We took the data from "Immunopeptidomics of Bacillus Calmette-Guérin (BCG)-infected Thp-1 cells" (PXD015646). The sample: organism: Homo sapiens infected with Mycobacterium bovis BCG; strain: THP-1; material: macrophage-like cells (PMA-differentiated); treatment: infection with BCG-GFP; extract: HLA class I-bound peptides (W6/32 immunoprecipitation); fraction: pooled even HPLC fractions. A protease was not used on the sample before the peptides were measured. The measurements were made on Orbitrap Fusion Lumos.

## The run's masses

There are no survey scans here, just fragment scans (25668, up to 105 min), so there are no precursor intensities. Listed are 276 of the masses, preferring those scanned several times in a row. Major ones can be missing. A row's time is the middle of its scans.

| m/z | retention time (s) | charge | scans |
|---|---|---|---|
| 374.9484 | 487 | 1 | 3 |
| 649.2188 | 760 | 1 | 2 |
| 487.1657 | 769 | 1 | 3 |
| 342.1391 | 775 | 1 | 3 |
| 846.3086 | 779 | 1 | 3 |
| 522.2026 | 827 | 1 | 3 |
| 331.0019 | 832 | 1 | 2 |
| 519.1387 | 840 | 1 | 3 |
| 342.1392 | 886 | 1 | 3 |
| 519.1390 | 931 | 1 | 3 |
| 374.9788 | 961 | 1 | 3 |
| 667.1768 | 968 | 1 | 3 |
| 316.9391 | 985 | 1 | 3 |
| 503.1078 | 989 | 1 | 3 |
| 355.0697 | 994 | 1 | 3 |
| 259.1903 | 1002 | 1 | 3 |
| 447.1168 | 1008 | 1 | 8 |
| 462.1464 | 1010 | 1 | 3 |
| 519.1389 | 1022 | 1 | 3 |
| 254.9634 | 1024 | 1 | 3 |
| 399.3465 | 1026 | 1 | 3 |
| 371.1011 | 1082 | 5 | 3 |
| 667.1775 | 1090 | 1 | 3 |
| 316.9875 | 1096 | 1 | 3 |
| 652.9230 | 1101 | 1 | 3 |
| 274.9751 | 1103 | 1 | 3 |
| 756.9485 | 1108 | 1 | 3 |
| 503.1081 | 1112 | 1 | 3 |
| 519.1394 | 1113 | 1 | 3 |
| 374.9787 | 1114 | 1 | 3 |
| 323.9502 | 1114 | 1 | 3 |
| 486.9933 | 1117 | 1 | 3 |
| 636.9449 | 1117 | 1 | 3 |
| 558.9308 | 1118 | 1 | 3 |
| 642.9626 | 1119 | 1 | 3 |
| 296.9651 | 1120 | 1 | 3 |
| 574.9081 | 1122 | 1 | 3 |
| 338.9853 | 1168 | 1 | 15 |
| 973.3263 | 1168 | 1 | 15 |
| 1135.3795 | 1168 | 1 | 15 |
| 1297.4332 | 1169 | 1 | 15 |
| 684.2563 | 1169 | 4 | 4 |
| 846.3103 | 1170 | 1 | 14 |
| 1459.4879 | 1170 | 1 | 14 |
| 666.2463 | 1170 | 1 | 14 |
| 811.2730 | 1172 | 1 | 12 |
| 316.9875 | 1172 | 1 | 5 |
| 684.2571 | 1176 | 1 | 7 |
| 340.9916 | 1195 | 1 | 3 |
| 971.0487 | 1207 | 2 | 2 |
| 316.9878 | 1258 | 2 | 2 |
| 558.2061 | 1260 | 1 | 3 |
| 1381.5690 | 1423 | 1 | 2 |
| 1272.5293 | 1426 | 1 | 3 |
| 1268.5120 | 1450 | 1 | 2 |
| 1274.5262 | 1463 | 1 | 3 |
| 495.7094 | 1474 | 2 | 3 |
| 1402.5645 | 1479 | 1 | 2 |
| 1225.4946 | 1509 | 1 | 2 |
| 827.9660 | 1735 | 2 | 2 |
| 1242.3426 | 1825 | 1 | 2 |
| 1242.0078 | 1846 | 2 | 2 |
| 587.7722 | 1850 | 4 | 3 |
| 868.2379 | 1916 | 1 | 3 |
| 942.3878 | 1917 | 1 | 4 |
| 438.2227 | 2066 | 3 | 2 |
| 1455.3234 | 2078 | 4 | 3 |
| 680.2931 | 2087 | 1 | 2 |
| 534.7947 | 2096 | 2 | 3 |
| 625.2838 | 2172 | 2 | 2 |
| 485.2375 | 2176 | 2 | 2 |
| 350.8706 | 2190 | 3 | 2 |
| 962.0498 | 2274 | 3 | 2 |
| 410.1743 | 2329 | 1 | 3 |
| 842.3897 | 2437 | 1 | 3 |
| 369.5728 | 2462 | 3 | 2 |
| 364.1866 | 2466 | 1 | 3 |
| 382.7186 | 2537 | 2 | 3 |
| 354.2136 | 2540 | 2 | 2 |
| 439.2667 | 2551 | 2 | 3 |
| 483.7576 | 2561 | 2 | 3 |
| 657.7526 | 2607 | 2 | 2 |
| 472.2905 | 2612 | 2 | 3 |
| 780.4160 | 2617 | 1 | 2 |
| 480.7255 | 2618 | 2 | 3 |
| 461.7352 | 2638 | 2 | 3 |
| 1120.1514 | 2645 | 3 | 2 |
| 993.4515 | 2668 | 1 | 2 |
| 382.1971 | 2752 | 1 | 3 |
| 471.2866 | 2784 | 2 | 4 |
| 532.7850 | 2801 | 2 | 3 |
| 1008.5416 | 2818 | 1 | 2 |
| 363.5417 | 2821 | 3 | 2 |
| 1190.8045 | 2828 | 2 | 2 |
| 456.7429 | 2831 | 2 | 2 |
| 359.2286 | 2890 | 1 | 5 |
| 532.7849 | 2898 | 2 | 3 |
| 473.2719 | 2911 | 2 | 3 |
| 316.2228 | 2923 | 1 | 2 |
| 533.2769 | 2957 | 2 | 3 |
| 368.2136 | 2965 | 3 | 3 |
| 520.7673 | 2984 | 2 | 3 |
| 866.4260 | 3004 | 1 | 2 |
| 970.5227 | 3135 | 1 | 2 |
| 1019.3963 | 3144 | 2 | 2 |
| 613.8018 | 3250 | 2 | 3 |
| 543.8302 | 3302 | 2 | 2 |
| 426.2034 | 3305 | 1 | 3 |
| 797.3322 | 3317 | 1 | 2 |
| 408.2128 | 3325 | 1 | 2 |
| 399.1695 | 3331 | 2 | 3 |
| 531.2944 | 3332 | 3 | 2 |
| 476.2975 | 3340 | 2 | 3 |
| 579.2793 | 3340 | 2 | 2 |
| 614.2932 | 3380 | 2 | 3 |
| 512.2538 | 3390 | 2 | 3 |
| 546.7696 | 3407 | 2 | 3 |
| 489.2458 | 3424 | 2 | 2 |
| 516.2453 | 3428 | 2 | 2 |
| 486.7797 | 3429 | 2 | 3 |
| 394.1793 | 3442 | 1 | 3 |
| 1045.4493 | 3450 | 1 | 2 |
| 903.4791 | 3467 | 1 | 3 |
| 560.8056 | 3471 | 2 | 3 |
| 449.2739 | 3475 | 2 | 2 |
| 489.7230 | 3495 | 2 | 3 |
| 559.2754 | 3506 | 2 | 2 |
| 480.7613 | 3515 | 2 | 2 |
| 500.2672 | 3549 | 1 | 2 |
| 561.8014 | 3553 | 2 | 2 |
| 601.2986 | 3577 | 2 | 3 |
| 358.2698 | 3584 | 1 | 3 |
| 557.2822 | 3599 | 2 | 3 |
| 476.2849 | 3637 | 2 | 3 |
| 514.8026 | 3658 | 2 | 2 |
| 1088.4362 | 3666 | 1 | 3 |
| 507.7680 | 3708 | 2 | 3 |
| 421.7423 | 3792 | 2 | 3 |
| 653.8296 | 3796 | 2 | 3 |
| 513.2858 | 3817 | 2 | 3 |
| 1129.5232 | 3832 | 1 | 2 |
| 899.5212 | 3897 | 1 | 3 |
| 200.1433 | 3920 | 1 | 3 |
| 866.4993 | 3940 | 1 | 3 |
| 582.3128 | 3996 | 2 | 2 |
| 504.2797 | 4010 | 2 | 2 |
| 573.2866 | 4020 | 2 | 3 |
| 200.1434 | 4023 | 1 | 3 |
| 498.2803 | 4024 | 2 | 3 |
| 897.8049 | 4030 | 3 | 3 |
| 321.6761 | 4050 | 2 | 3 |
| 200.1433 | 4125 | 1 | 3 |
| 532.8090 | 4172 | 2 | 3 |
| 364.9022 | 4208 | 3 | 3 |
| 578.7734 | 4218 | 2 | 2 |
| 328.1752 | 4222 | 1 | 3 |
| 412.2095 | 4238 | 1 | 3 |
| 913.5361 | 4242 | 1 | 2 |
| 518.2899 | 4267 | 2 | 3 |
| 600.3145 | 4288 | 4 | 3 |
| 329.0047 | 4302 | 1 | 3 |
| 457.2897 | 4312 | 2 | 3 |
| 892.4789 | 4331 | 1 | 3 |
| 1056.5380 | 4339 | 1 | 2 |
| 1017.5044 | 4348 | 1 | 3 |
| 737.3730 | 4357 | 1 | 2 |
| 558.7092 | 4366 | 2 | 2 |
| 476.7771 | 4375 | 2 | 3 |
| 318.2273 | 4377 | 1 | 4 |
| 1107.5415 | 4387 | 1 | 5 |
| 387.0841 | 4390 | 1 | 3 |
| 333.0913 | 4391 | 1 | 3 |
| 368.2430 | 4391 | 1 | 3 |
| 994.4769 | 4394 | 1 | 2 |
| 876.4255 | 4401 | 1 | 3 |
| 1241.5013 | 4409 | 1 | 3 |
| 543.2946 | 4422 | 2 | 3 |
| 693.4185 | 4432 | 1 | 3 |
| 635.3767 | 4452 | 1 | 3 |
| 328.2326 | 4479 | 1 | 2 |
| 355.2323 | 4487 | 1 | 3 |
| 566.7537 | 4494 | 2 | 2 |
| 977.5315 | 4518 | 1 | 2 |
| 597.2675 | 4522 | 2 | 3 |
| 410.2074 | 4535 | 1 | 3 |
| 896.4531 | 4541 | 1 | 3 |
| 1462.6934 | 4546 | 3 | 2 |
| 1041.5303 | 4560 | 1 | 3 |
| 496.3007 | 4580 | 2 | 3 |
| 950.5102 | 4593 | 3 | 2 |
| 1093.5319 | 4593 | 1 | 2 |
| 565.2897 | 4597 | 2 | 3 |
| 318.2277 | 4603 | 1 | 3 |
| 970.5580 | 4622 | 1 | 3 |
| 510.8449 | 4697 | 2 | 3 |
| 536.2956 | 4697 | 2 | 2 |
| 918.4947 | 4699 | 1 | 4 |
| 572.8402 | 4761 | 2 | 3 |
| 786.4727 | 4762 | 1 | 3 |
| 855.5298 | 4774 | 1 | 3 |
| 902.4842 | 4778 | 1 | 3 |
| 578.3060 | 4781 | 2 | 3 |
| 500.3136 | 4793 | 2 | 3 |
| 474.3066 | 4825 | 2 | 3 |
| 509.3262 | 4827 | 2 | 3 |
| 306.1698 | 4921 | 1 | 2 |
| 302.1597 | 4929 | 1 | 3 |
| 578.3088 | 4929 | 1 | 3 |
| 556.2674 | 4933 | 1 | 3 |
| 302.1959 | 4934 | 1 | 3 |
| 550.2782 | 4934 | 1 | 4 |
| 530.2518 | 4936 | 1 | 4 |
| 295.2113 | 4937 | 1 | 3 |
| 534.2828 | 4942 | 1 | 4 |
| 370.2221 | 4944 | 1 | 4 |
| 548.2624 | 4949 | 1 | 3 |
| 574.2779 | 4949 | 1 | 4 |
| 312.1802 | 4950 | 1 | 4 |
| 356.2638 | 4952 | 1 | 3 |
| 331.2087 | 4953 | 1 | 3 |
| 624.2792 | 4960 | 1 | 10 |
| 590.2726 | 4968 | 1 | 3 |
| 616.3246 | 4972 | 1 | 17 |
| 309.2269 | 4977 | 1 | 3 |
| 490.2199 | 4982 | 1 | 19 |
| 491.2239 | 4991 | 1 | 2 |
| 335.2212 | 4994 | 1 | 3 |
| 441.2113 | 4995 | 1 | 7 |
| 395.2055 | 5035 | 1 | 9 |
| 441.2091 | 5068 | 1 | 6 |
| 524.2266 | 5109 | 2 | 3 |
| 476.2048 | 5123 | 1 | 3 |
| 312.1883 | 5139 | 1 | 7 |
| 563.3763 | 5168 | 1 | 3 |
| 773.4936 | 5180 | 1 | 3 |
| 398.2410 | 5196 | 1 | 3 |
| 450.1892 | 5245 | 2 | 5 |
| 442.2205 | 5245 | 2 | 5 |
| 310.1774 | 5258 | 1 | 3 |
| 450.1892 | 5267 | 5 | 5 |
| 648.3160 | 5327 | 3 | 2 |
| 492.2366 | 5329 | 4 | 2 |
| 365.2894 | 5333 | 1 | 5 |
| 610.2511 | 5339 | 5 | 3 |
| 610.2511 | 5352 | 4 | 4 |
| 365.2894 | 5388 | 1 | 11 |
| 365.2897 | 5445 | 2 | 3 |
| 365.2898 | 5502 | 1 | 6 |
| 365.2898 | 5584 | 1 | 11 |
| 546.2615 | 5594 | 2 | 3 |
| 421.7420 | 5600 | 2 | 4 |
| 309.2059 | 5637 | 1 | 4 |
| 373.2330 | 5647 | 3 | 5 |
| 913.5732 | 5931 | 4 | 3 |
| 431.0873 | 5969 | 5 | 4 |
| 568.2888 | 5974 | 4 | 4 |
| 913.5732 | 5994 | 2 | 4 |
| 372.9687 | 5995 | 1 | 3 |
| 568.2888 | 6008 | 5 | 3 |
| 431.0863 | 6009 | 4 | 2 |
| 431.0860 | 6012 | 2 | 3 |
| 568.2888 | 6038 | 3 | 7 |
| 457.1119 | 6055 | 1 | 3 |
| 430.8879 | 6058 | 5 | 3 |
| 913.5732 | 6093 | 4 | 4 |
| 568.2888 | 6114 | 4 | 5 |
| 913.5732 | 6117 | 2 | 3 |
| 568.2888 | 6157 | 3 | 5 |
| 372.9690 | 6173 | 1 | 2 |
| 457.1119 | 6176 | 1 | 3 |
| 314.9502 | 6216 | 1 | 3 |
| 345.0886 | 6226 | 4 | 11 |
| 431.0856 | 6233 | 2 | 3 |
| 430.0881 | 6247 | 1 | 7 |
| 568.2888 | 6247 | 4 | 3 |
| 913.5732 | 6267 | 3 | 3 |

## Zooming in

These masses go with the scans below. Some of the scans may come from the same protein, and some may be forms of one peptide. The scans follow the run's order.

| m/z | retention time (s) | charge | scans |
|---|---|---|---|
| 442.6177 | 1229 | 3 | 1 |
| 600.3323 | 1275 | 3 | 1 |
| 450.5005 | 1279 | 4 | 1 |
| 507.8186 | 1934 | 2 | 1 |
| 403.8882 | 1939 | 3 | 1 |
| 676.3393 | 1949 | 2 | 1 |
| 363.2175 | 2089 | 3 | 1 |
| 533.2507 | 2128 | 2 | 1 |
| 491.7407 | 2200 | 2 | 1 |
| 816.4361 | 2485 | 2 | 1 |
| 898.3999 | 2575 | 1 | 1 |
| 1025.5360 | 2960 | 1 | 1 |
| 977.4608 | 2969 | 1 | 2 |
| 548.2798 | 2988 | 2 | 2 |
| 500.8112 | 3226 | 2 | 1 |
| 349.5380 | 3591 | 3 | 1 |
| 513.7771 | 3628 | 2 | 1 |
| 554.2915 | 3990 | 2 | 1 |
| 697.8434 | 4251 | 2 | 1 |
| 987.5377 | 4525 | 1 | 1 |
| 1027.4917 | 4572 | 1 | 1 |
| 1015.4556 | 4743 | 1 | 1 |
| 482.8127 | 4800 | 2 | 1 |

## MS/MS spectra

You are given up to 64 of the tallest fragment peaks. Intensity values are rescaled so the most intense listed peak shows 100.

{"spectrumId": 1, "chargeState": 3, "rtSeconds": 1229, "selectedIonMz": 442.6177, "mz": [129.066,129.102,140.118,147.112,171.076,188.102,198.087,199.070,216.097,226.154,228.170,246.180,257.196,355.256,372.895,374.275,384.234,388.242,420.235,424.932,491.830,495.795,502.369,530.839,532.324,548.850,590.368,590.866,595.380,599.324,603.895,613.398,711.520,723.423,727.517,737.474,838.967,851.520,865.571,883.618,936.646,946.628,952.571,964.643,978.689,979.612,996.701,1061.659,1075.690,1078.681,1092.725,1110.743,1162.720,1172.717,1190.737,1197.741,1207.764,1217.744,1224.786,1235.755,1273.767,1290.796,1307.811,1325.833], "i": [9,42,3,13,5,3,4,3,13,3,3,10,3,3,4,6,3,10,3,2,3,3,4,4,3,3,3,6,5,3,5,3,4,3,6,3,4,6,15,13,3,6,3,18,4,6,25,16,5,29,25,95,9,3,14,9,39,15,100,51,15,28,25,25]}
Peak annotations: {"y1-H2O+": 129.10, "y1+": 147.11, "a2+": 188.10, "b2-H2O+": 198.09, "b2-NH3+": 199.07, "b2+": 216.10, "internal-PK": 226.15, "y2-H2O+": 228.17, "y2+": 246.18, "internal-KK": 257.20, "y3+": 374.28, "internal-NLR": 384.23, "y4+": 502.37, "b9-NH3++": 532.32, "b10++": 590.37, "b5+": 599.32, "y6+": 727.52, "y7+": 883.62, "b8+": 952.57, "y8+": 996.70, "y9+": 1110.74, "y10-NH3+": 1207.76, "y10+": 1224.79, "parent+": 1325.83}
First choice: TNNLRPKKKVK - 99%
Protein: Ubiquitin-ribosomal protein eL40 fusion protein (UBA52, P62987, Homo sapiens)

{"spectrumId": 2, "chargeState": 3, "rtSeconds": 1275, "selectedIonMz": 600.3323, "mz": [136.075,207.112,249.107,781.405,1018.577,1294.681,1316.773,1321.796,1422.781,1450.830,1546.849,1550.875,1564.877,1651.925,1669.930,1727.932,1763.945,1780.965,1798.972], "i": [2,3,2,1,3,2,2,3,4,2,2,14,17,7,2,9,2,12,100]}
Peak annotations: {"immonium Y": 136.08, "a2+": 207.11, "y2+": 249.11, "y6+": 781.41, "b8+": 1018.58, "b10+": 1294.68, "y10+": 1321.80, "b11+": 1422.78, "y11+": 1450.83, "b12+": 1550.88, "y12+": 1564.88, "b13+": 1651.93, "y13+": 1727.93, "parent+": 1798.97}
First choice: AYNEKRKKFEKKTE - 99%
Protein: Methylsterol monooxygenase 1 (MSMO1, Q15800, Homo sapiens)

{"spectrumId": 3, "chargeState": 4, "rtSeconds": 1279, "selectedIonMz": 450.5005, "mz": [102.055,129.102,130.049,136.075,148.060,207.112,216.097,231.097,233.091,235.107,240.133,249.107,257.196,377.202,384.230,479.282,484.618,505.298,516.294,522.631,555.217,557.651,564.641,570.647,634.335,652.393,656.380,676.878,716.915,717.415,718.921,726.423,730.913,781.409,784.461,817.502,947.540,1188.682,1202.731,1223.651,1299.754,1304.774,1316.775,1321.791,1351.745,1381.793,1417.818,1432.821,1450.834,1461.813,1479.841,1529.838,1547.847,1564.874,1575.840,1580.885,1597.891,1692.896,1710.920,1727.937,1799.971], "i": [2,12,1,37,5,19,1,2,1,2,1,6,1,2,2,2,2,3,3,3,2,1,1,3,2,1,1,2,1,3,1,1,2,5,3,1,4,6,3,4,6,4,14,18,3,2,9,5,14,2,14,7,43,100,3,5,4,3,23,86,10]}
Same neutral mass as scan 2, in a different charge state and at about the same time. The peaks in common include that scan's y2+, y6+, y10+, y11+, y12+ and y13+.
Peak annotations: {"immonium E": 102.06, "y1-H2O+": 130.05, "immonium Y": 136.08, "y1+": 148.06, "a2+": 207.11, "y2-H2O+": 231.10, "b2+": 235.11, "y2+": 249.11, "internal-KK": 257.20, "y3+": 377.20, "y4+": 505.30, "y5+": 634.34, "y10-H2O++": 652.39, "y11-H2O++": 716.92, "y6+": 781.41, "y10-NH3+": 1304.77, "y10+": 1321.79, "y11-H2O+": 1432.82, "y11+": 1450.83, "y12-NH3+": 1547.85, "y12+": 1564.87, "y13-NH3+": 1710.92, "y13+": 1727.94}
First choice: AYNEKRKKFEKKTE - 99%
Protein: Methylsterol monooxygenase 1 (MSMO1, Q15800, Homo sapiens)

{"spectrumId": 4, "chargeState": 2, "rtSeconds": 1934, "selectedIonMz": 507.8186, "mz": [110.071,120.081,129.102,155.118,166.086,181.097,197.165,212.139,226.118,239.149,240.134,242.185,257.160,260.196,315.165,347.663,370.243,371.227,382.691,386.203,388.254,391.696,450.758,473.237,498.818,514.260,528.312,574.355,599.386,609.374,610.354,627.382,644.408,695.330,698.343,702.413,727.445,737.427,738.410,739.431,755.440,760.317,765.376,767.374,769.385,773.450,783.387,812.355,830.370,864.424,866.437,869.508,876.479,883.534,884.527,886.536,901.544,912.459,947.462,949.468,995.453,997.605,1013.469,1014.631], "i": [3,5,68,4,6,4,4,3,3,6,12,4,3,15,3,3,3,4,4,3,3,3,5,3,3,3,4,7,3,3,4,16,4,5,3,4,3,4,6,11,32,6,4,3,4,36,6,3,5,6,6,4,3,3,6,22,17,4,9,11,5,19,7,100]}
Peak annotations: {"b4-H2O++": 212.14, "b2+": 242.19, "y2+": 260.20, "internal-QSV": 315.17, "y3-H2O+": 370.24, "y3-NH3+": 371.23, "internal-AQSV": 386.20, "y3+": 388.25, "parent-H2O++": 498.82, "b5+": 528.31, "y5+": 574.36, "a6+": 599.39, "b6-H2O+": 609.37, "b6-NH3+": 610.35, "b6+": 627.38, "y6+": 702.41, "a7+": 727.45, "b7-H2O+": 737.43, "b7-NH3+": 738.41, "b7+": 755.44, "y7+": 773.45, "y8-NH3+": 869.51, "b8+": 883.53, "y8+": 886.54, "parent+": 1014.63}
First choice: KLAQSVQKL - 99%
Protein: Hypoxia up-regulated protein 1 (HYOU1, Q9Y4L1, Homo sapiens)

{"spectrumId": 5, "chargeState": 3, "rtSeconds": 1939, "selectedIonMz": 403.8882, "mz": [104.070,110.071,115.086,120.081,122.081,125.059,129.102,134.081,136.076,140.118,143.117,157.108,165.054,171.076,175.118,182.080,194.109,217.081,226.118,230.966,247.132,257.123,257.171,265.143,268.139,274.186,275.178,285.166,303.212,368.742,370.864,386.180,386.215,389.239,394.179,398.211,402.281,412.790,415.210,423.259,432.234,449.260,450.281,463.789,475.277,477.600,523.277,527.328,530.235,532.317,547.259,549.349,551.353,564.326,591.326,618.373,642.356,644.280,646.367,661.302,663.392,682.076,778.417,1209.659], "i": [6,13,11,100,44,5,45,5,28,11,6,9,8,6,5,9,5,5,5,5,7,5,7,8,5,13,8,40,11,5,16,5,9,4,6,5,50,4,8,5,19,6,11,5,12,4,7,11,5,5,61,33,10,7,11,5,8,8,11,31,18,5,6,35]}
Peak annotations: {"immonium F": 120.08, "b2-H2O++": 134.08, "a2+": 257.17, "b2-NH3+": 268.14, "y2+": 274.19, "y4++": 275.18, "b2+": 285.17, "parent-NH3+++": 398.21, "y3+": 402.28, "b3-NH3+": 415.21, "b3+": 432.23, "b4-NH3+": 530.24, "y4-NH3+": 532.32, "b4+": 547.26, "y4+": 549.35, "b5-NH3+": 644.28, "y5-NH3+": 646.37, "b5+": 661.30, "y5+": 663.39, "y6+": 778.42}
First choice: RQFDNFKRV - 99%
Protein: Acidic fibroblast growth factor intracellular-binding protein (FIBP, O43427, Homo sapiens)

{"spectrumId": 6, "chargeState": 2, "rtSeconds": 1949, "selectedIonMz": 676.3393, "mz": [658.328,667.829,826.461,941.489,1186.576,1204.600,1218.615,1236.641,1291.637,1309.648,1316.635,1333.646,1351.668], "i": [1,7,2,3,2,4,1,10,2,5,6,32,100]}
Peak annotations: {"parent-NH3++": 667.83, "b6+": 826.46, "b7+": 941.49, "b10+": 1186.58, "y10-H2O+": 1218.62, "y10+": 1236.64, "parent+": 1351.67}
First choice: DLRRERDSASF - 90%
Protein: Peroxisomal acyl-coenzyme A oxidase 1 (ACOX1, Q15067, Homo sapiens)

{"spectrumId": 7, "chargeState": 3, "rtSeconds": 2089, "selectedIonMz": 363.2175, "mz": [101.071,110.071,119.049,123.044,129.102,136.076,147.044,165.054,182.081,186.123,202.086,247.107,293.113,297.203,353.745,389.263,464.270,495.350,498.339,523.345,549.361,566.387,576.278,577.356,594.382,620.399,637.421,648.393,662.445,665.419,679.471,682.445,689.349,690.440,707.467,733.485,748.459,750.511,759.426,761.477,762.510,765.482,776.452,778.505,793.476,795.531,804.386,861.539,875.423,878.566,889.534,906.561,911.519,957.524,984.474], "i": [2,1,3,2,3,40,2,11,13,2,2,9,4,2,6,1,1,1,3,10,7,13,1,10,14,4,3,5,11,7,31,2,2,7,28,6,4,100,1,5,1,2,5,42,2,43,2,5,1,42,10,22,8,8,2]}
Peak annotations: {"immonium Q": 101.07, "immonium Y": 136.08, "y1+": 182.08, "y2-NH3+": 293.11, "a4+": 495.35, "b4+": 523.35, "a5+": 566.39, "b5-NH3+": 577.36, "b5+": 594.38, "internal-PRRALA": 665.42, "a6+": 679.47, "b6-NH3+": 690.44, "b6+": 707.47, "a7+": 750.51, "b7-NH3+": 761.48, "b7+": 778.51, "a8+": 878.57, "b8-NH3+": 889.53, "b8+": 906.56, "y8-NH3+": 957.52}
First choice: LPRRALAQY - 99%
Protein: Peroxisomal membrane protein 2 (PXMP2, Q9NR77, Homo sapiens)

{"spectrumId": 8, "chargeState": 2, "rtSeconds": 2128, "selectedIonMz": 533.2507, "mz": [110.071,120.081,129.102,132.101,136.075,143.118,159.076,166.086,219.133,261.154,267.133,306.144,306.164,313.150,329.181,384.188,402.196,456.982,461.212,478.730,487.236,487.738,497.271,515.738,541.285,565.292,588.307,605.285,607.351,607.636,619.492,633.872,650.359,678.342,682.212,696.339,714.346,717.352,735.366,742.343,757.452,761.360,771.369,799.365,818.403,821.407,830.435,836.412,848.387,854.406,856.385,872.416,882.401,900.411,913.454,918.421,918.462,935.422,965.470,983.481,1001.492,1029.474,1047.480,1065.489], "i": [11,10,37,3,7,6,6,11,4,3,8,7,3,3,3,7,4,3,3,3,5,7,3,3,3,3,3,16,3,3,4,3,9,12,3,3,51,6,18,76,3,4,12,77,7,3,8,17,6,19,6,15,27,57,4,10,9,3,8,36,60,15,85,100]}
Peak annotations: {"immonium H": 110.07, "immonium F": 120.08, "y1+": 166.09, "y2+": 267.13, "y3-H2O+": 306.14, "y7-H2O++": 402.20, "y4+": 461.21, "b5-CH4SO+": 541.29, "b5+": 605.29, "b6-CH4SO+": 678.34, "a6+": 714.35, "b7-CH4SO+": 735.37, "b6+": 742.34, "a7+": 771.37, "b7+": 799.37, "y7+": 821.41, "b8-CH4SO+": 836.41, "a8+": 872.42, "b8-H2O+": 882.40, "b8+": 900.41, "y8+": 918.46, "parent+": 1065.49}
First choice: M[Oxidation]PRFGHGTF - 99%
Protein: Haloacid dehalogenase-like hydrolase domain-containing 5 (HDHD5, Q9BXW7, Homo sapiens)

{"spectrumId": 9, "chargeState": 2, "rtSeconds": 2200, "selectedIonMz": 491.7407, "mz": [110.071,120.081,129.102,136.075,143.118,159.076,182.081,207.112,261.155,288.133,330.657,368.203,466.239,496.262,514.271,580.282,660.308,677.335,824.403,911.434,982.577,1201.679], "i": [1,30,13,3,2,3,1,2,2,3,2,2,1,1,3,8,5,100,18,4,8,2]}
Peak annotations: {"immonium F": 120.08, "immonium Y": 136.08, "b2+": 159.08, "y1+": 182.08, "b3-H2O+": 288.13, "y5-NH3++": 330.66, "internal-PNR": 368.20, "y3+": 466.24, "internal-PNRQ": 496.26, "y4+": 580.28, "y5-NH3+": 660.31, "y5+": 677.34, "y6+": 824.40, "y7+": 911.43}
First choice: ASFPNRQY - 99%
Protein: Signal peptide peptidase (HM13, Q8TCT9, Homo sapiens)

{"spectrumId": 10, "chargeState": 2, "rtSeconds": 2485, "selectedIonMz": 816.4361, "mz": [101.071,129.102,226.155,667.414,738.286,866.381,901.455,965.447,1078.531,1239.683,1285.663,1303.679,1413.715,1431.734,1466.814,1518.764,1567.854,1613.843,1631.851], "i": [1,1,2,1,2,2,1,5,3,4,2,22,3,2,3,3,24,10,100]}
Peak annotations: {"immonium Q": 101.07, "b6+": 667.41, "y5+": 738.29, "y6+": 866.38, "y7-CH4SO+": 901.46, "y7+": 965.45, "y8+": 1078.53, "y10-CH4SO+": 1239.68, "y10-H2O+": 1285.66, "y10+": 1303.68, "y11-H2O+": 1413.72, "y11+": 1431.73, "b12+": 1466.81, "y12+": 1518.76, "parent+": 1631.85}
First choice: LSQPKIVKWDRDM[Oxidation] - 98%
Protein: Beta-2-microglobulin (B2M, P61769, Homo sapiens)

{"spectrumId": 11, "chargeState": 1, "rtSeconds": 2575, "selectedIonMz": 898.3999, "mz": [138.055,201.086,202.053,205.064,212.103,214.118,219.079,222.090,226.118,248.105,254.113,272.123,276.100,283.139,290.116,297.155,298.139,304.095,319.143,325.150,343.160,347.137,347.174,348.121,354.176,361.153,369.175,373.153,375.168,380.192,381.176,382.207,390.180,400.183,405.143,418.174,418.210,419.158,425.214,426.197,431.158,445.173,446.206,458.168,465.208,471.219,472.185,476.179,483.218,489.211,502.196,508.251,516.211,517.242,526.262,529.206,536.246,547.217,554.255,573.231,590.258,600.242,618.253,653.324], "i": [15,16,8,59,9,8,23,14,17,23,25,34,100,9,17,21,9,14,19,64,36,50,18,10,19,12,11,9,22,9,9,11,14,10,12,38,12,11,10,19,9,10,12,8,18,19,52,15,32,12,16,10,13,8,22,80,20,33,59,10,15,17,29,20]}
Peak annotations: {"b2+": 201.09, "internal-AAA": 214.12, "b3+": 272.12, "internal-AM[Oxidation]G": 276.10, "internal-AAM[Oxidation]": 290.12, "b4-H2O+": 325.15, "b4+": 343.16, "internal-AAM[Oxidation]G": 347.14, "internal-AAAM[Oxidation]": 361.15, "internal-M[Oxidation]GAV": 375.17, "b5-CH4SO+": 426.20, "b5-H2O+": 472.19, "b6-CH4SO+": 483.22, "b6-H2O+": 529.21, "b6+": 547.22, "b7-CH4SO+": 554.26, "a7+": 590.26, "b7-H2O+": 600.24, "b7+": 618.25, "b8-CH4SO+": 653.32}
First choice: EAAAM[Oxidation]GAVY - 99%
Protein: Hypoxia up-regulated protein 1 (HYOU1, Q9Y4L1, Homo sapiens)

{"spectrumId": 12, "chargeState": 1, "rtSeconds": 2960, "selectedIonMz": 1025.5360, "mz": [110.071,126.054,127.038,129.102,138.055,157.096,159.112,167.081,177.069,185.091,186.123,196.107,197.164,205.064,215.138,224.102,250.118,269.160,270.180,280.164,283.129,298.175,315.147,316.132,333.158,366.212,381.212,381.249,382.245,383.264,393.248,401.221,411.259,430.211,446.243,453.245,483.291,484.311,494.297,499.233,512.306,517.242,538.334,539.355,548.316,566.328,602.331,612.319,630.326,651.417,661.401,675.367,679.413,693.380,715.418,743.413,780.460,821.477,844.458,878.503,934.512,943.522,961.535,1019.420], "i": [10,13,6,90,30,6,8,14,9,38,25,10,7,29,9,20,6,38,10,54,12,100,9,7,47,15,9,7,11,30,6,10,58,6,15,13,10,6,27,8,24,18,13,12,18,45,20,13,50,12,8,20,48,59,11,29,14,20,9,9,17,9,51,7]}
Peak annotations: {"a2+": 177.07, "b2+": 205.06, "b3-CH4SO+": 269.16, "internal-PSI-H2O": 280.16, "y2+": 283.13, "internal-PSI": 298.18, "b3+": 333.16, "b4-CH4SO+": 366.21, "internal-PSIL": 411.26, "b4+": 430.21, "b5-CH4SO+": 453.25, "b5-H2O+": 499.23, "internal-PSILT": 512.31, "b5+": 517.24, "b6-CH4SO+": 566.33, "a6+": 602.33, "b6-H2O+": 612.32, "b6+": 630.33, "y6-H2O+": 675.37, "b7-CH4SO+": 679.41, "y6+": 693.38, "a7+": 715.42, "b7+": 743.41, "b8-CH4SO+": 780.46, "y7+": 821.48, "b8+": 844.46, "y8+": 878.50, "parent-CH4SO+": 961.54}
First choice: M[Oxidation]GKPSILTY - 99%
Protein: Haloacid dehalogenase-like hydrolase domain-containing 5 (HDHD5, Q9BXW7, Homo sapiens)

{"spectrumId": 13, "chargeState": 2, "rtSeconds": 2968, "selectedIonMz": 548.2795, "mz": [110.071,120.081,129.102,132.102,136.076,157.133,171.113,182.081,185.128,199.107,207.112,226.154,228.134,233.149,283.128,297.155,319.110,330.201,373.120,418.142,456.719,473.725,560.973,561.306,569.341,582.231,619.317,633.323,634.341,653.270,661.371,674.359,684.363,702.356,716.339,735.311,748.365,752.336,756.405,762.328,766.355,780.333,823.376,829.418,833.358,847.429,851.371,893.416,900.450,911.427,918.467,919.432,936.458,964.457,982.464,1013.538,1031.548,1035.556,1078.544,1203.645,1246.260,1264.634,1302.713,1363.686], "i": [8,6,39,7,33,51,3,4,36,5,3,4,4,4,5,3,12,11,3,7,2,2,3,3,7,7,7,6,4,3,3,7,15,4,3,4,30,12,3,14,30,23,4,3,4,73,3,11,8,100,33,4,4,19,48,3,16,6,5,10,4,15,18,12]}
Peak annotations: {"y1+": 132.10, "immonium Y": 136.08, "a2+": 157.13, "internal-PT-CO": 171.11, "b2+": 185.13, "internal-PT": 199.11, "y2+": 233.15, "y3+": 330.20, "b8-H2O++": 473.73, "y5-CH4SO+": 569.34, "internal-YDRM[Oxidation]": 582.23, "b5+": 619.32, "y6-CH4SO+": 684.36, "b6-CH4SO+": 702.36, "y6+": 748.37, "b6+": 766.36, "y7-CH4SO+": 847.43, "y7-H2O+": 893.42, "b8-CH4SO+": 900.45, "y7+": 911.43, "y8-CH4SO+": 918.47, "a8+": 936.46, "b8+": 964.46, "y8+": 982.46}
First choice: LAYDRM[Oxidation]PTL - 99%
Protein: Membrane protein MLC1 (MLC1, Q15049, Homo sapiens)

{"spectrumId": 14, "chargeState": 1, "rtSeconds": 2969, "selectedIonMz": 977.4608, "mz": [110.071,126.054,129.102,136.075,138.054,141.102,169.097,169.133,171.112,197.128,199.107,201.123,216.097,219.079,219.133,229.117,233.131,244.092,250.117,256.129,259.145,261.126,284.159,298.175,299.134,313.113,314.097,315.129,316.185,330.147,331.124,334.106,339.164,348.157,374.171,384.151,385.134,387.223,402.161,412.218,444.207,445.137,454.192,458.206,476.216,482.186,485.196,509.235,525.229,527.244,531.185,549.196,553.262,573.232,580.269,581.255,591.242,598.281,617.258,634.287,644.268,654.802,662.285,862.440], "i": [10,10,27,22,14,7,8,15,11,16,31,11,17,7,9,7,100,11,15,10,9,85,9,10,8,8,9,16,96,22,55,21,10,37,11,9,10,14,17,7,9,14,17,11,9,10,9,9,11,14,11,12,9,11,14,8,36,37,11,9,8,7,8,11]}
Peak annotations: {"b2-CH4SO+": 197.13, "y2-H2O+": 201.12, "y2+": 219.13, "a2+": 233.13, "b2+": 261.13, "b3-CH4SO+": 284.16, "y3-H2O+": 298.18, "internal-SQD-H2O": 313.11, "internal-QDA": 315.13, "y3+": 316.19, "internal-SQD": 331.12, "b3+": 348.16, "y4+": 387.22, "internal-SQDA": 402.16, "b4-CH4SO+": 412.22, "internal-LSQD": 444.21, "b4-H2O+": 458.21, "b4+": 476.22, "b5-CH4SO+": 527.24, "b5-H2O+": 573.23, "b5+": 591.24, "b6-CH4SO+": 598.28, "a6+": 634.29, "b6-H2O+": 644.27, "b6+": 662.29}
First choice: M[Oxidation]LSQDAPTV - 99%
Protein: Nibrin (NBN, O60934, Homo sapiens)

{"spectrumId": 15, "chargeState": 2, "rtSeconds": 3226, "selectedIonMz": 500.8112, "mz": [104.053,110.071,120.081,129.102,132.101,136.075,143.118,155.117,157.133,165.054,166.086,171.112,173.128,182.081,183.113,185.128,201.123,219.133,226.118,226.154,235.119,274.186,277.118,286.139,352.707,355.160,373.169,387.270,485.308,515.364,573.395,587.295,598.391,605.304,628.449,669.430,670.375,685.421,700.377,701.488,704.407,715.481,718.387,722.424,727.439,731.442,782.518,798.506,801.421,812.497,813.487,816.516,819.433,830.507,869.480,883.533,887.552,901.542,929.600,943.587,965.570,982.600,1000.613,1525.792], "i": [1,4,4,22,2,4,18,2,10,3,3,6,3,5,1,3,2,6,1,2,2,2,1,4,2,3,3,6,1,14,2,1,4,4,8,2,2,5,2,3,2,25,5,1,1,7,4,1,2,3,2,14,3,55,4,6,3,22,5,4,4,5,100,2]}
Peak annotations: {"a2+": 143.12, "b2+": 171.11, "y2+": 274.19, "b3+": 286.14, "b4-H2O+": 355.16, "b4+": 373.17, "y3+": 387.27, "y4+": 515.36, "y5+": 628.45, "y6+": 715.48, "b7+": 727.44, "y7-H2O+": 812.50, "y7-NH3+": 813.49, "y7+": 830.51, "b8+": 883.53, "y8+": 943.59, "parent+": 1000.61}
First choice: GLDSLKLRV - 99%
Protein: Spatacsin (SPG11, Q96JI7, Homo sapiens)

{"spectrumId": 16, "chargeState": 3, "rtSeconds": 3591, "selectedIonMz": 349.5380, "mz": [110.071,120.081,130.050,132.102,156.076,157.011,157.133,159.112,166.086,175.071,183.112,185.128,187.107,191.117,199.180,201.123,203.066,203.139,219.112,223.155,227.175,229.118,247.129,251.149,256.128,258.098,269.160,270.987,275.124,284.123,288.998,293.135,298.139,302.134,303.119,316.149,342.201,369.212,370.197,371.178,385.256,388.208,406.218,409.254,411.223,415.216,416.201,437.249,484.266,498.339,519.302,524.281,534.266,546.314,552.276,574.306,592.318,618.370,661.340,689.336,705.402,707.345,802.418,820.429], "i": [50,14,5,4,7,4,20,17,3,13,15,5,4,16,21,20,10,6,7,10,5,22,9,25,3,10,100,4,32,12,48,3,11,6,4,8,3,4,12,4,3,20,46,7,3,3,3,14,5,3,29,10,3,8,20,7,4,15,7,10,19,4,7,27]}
Peak annotations: {"immonium H": 110.07, "y1+": 132.10, "a2+": 199.18, "b2+": 227.18, "y2-H2O+": 251.15, "y2+": 269.16, "internal-DSV-H2O": 284.12, "internal-LDS-H2O": 298.14, "internal-DSV": 302.13, "internal-LDS": 316.15, "b3+": 342.20, "y3-H2O+": 388.21, "y3+": 406.22, "b4-H2O+": 411.22, "internal-LDSV": 415.22, "internal-SVLH": 437.25, "y4+": 519.30, "y5+": 618.37, "y6+": 705.40, "y7-H2O+": 802.42, "y7+": 820.43}
First choice: ILDSVLHHL - 99%
Protein: E3 ubiquitin-protein ligase HECTD3 (HECTD3, Q5T447, Homo sapiens)

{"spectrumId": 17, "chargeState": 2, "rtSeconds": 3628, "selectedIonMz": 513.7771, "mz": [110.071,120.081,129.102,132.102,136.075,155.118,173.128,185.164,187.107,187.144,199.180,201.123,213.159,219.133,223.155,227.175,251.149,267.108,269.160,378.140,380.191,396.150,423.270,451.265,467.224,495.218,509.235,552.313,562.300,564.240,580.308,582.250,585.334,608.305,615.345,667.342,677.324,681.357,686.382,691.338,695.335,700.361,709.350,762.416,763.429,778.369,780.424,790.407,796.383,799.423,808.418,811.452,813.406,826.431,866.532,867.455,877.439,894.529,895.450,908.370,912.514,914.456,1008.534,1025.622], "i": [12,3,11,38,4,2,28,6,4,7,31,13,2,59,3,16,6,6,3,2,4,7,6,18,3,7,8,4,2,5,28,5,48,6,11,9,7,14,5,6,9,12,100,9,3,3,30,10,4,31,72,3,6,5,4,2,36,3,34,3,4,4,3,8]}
Peak annotations: {"immonium H": 110.07, "y1+": 132.10, "a2+": 173.13, "internal-VS": 187.11, "internal-LL-CO": 199.18, "b2+": 201.12, "y2+": 219.13, "internal-LH-CO": 223.16, "internal-LL": 227.18, "internal-LH": 251.15, "internal-HE": 267.11, "internal-HEE-H2O": 378.14, "internal-LHE": 380.19, "internal-HEE": 396.15, "a4+": 423.27, "b4+": 451.27, "internal-HEEV": 495.22, "internal-LHEE": 509.24, "a5+": 552.31, "b5-H2O+": 562.30, "b5+": 580.31, "a6+": 681.36, "b6-H2O+": 691.34, "y6-H2O+": 695.34, "b6+": 709.35, "a7+": 780.42, "b7-H2O+": 790.41, "b7+": 808.42, "y7+": 826.43, "a8+": 867.46, "b8-H2O+": 877.44, "b8+": 895.45}
First choice: SLLHEEVSL - 99%
Protein: TATA box-binding protein-associated factor RNA polymerase I subunit B (TAF1B, Q53T94, Homo sapiens)

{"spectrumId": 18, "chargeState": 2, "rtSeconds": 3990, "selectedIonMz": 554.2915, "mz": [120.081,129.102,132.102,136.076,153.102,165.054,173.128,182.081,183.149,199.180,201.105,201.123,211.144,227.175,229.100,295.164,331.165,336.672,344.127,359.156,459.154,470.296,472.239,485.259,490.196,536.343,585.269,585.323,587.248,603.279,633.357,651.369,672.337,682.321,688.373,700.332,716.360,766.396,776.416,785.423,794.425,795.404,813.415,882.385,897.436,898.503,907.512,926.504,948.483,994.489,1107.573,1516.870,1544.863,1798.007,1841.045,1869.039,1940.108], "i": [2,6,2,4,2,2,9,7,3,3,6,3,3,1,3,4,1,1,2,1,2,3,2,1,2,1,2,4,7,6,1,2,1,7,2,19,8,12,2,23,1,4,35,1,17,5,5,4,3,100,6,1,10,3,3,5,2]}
Peak annotations: {"immonium Y": 136.08, "y1+": 182.08, "a2+": 183.15, "internal-LL-CO": 199.18, "internal-PM-CO": 201.11, "b2+": 211.14, "internal-LL": 227.18, "internal-PM": 229.10, "y2+": 295.16, "internal-PMD": 344.13, "internal-DDK": 359.16, "internal-PMDD": 459.15, "internal-DKLL": 470.30, "internal-DDKL": 472.24, "internal-MDDK": 490.20, "y4+": 536.34, "internal-PMDDK": 587.25, "y5-H2O+": 633.36, "y5+": 651.37, "a6+": 672.34, "b6-H2O+": 682.32, "b6+": 700.33, "y6+": 766.40, "a7+": 785.42, "b7-H2O+": 795.40, "b7+": 813.42, "y7+": 897.44, "a8+": 898.50, "b8+": 926.50, "y8+": 994.49, "parent+": 1107.57}
First choice: IPMDDKLLY - 99%
Protein: Trinucleotide repeat-containing gene 18 protein (TNRC18, O15417, Homo sapiens)

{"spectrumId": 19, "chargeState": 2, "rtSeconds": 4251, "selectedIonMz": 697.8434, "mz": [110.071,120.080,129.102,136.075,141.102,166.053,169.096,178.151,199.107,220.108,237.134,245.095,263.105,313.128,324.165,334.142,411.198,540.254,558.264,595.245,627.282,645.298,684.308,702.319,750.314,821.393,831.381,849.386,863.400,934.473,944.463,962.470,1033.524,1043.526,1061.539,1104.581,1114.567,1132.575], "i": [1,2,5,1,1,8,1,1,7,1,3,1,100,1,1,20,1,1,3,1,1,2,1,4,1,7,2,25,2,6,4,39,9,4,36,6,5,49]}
Peak annotations: {"immonium H": 110.07, "immonium F": 120.08, "internal-AP-CO": 141.10, "y1+": 166.05, "internal-AP": 169.10, "y2-CH4SO+": 199.11, "b2+": 237.13, "y2-H2O+": 245.10, "y2+": 263.11, "b3+": 324.17, "y3+": 334.14, "b4+": 411.20, "b5-H2O+": 540.25, "b5+": 558.26, "b6-H2O+": 627.28, "b6+": 645.30, "b7-H2O+": 684.31, "b7+": 702.32, "a8+": 821.39, "b8-H2O+": 831.38, "b8+": 849.39, "a9+": 934.47, "b9-H2O+": 944.46, "b9+": 962.47, "b10-H2O+": 1043.53, "b10+": 1061.54, "a11+": 1104.58, "b11-H2O+": 1114.57, "b11+": 1132.58}
First choice: VHSSFSGFLVAPM[Oxidation] - 99%
Protein: Collagen alpha-1(X) chain (COL10A1, Q03692, Homo sapiens)

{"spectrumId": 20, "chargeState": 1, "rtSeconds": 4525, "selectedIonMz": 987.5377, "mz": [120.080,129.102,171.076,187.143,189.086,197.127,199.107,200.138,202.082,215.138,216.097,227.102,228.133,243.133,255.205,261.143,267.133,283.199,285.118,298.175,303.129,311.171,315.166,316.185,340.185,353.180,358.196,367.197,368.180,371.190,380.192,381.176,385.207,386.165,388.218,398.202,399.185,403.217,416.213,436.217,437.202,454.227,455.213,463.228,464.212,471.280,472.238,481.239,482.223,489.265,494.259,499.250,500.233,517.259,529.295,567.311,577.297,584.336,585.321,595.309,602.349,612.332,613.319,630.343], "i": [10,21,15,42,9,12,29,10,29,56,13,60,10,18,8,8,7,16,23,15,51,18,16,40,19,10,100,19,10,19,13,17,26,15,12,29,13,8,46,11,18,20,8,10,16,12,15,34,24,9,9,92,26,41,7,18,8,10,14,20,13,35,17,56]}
Peak annotations: {"internal-TS-H2O": 171.08, "a2+": 187.14, "internal-TS": 189.09, "internal-PE-CO": 199.11, "internal-NI-CO": 200.14, "internal-SN": 202.08, "b2+": 215.14, "internal-PE": 227.10, "internal-NI": 228.13, "y2-H2O+": 243.13, "y2+": 261.14, "internal-TSN-H2O": 285.12, "internal-TSN": 303.13, "internal-SNI": 315.17, "b3+": 316.19, "y3-H2O+": 340.19, "y3+": 358.20, "b4-H2O+": 385.21, "b4+": 403.22, "internal-LTSN": 416.21, "internal-NIPE": 454.23, "y4+": 471.28, "a5+": 489.27, "b5-H2O+": 499.25, "b5-NH3+": 500.23, "b5+": 517.26, "y5-H2O+": 567.31, "y5+": 585.32, "a6+": 602.35, "b6-H2O+": 612.33, "b6-NH3+": 613.32, "b6+": 630.34}
First choice: TLTSNIPEI - 99%
Protein: Sodium/potassium-transporting ATPase subunit alpha-1 (ATP1A1, P05023, Homo sapiens) (or a close relative)

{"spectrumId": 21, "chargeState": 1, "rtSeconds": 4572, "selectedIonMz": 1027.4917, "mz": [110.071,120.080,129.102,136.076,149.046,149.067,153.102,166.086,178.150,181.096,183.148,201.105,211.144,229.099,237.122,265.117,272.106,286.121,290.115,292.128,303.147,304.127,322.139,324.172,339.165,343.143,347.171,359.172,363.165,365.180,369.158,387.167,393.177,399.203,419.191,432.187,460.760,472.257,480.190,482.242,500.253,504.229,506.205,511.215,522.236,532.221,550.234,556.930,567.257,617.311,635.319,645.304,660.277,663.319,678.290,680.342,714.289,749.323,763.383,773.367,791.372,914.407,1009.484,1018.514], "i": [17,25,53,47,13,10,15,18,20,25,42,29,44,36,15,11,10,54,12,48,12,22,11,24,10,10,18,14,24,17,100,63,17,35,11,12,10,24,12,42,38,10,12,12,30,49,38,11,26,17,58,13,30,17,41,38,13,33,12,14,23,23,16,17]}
Peak annotations: {"immonium F": 120.08, "immonium Y": 136.08, "y1+": 166.09, "a2+": 183.15, "b2+": 211.14, "y2+": 237.12, "internal-MGT-H2O": 272.11, "internal-PMG": 286.12, "internal-MGT": 290.12, "internal-GTY-H2O": 304.13, "internal-GTY": 322.14, "y3-H2O+": 347.17, "internal-YQA": 363.17, "y3+": 365.18, "internal-PMGT": 387.17, "internal-TYQ": 393.18, "b4+": 399.20, "a5+": 472.26, "b5-H2O+": 482.24, "b5+": 500.25, "y4-NH3+": 511.22, "internal-PMGTY": 550.23, "a6+": 635.32, "b6-H2O+": 645.30, "b6+": 663.32, "internal-PMGTYQ": 678.29, "a7+": 763.38, "b7-H2O+": 773.37, "b7+": 791.37, "y8+": 914.41, "parent-H2O+": 1009.48}
First choice: LPMGTYQAF - 99%
Protein: IST1 homolog (IST1, P53990, Homo sapiens)

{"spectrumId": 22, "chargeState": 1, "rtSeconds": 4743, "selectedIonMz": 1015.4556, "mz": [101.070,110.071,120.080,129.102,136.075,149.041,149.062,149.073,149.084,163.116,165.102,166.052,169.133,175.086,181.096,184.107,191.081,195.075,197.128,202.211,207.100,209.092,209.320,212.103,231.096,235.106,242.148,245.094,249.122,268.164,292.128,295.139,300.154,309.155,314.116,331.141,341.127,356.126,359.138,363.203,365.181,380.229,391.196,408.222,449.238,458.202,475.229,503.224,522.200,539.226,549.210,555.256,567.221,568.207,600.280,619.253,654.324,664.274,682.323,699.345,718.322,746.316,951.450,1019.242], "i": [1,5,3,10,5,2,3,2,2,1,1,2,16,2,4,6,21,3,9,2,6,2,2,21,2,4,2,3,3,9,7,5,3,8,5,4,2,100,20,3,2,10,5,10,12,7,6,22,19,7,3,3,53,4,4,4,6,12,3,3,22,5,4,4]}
Peak annotations: {"immonium Q": 101.07, "immonium Y": 136.08, "a2+": 181.10, "b2+": 209.09, "y2-H2O+": 235.11, "internal-PVA": 268.16, "b3-CH4SO+": 292.13, "internal-PNP": 309.16, "b3+": 356.13, "internal-M[Oxidation]PN": 359.14, "internal-PNPV": 408.22, "y4+": 449.24, "b5-CH4SO+": 503.22, "a5+": 539.23, "b5-H2O+": 549.21, "b5+": 567.22, "b6-CH4SO+": 600.28, "b6+": 664.27, "b7-CH4SO+": 699.35, "b7-NH3+": 746.32, "parent-CH4SO+": 951.45}
First choice: [Gln->pyro-Glu]-QPM[Oxidation]PNPVAY - 98%
Protein: Lipase maturation factor 1 (LMF1, Q96S06, Homo sapiens)

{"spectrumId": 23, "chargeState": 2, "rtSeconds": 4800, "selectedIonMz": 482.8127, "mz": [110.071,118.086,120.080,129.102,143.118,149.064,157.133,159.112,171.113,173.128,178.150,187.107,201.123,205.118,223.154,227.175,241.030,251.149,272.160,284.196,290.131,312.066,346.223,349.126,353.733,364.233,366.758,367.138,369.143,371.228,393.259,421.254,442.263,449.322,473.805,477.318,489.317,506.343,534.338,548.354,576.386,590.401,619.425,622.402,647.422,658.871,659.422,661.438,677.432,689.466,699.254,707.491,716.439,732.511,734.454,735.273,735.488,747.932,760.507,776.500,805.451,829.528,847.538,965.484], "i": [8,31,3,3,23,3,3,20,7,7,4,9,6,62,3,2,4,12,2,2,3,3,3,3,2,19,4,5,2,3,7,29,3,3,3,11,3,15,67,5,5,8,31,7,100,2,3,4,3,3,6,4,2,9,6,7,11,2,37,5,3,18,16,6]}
Peak annotations: {"immonium H": 110.07, "y1+": 118.09, "a2+": 143.12, "b2+": 171.11, "internal-LS-CO": 173.13, "y2-H2O+": 187.11, "internal-LS": 201.12, "y2+": 205.12, "internal-LH-CO": 223.15, "internal-LL": 227.18, "internal-LH": 251.15, "b3+": 284.20, "internal-LHL": 364.23, "a4+": 393.26, "b4+": 421.25, "parent-H2O++": 473.81, "internal-LHLL": 477.32, "a5+": 506.34, "b5+": 534.34, "a6+": 619.43, "b6+": 647.42, "a7+": 732.51, "b7+": 760.51, "y7-H2O+": 776.50, "b8-H2O+": 829.53, "b8+": 847.54}
First choice: AVLHLLLSV - 99%
Protein: Cytochrome b-245 light chain (CYBA, P13498, Homo sapiens)

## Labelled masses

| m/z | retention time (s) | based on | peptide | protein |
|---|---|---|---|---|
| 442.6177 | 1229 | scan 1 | TNNLRPKKKVK | UBA52 |
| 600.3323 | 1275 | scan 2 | AYNEKRKKFEKKTE | MSMO1 |
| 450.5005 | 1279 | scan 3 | AYNEKRKKFEKKTE | MSMO1 |
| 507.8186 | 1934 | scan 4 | KLAQSVQKL | HYOU1 |
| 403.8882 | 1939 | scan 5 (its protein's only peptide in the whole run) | RQFDNFKRV | FIBP (rests on one peptide) |
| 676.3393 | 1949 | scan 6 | DLRRERDSASF | ACOX1 |
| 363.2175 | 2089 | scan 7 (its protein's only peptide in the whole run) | LPRRALAQY | PXMP2 (rests on one peptide) |
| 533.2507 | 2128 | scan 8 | M[Oxidation]PRFGHGTF | HDHD5 |
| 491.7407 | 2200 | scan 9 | ASFPNRQY | HM13 |
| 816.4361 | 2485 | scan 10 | LSQPKIVKWDRDM[Oxidation] | B2M |
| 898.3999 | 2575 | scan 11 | EAAAM[Oxidation]GAVY | HYOU1 |
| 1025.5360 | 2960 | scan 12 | M[Oxidation]GKPSILTY | HDHD5 |
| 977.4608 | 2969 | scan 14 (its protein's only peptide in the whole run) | M[Oxidation]LSQDAPTV | NBN (rests on one peptide) |
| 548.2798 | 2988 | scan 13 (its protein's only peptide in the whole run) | LAYDRM[Oxidation]PTL | MLC1 (rests on one peptide) |
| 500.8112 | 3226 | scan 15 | GLDSLKLRV | SPG11 |
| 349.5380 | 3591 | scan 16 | ILDSVLHHL | HECTD3 |
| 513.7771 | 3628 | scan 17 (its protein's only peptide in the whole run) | SLLHEEVSL | TAF1B (rests on one peptide) |
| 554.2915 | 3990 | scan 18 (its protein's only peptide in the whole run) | IPMDDKLLY | TNRC18 (rests on one peptide) |
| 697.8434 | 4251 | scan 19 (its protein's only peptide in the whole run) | VHSSFSGFLVAPM[Oxidation] | COL10A1 (rests on one peptide) |
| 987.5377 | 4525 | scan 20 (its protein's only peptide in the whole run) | TLTSNIPEI | ATP1A1 (or a close relative) (rests on one peptide) |
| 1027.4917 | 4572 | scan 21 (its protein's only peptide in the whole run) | LPMGTYQAF | IST1 (rests on one peptide) |
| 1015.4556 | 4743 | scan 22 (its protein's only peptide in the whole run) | [Gln->pyro-Glu]-QPM[Oxidation]PNPVAY | LMF1 (rests on one peptide) |
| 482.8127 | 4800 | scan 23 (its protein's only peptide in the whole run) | AVLHLLLSV | CYBA (rests on one peptide) |

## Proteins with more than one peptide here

- Scans 4 and 11: 2 peptides of Hypoxia up-regulated protein 1 (HYOU1, Q9Y4L1, Homo sapiens). These scans cover residues 413-421 and 715-723 of its 999 residues.
- Scans 8 and 12: 2 peptides of Haloacid dehalogenase-like hydrolase domain-containing 5 (HDHD5, Q9BXW7, Homo sapiens). These scans cover residues 247-255 and 277-285 of its 423 residues.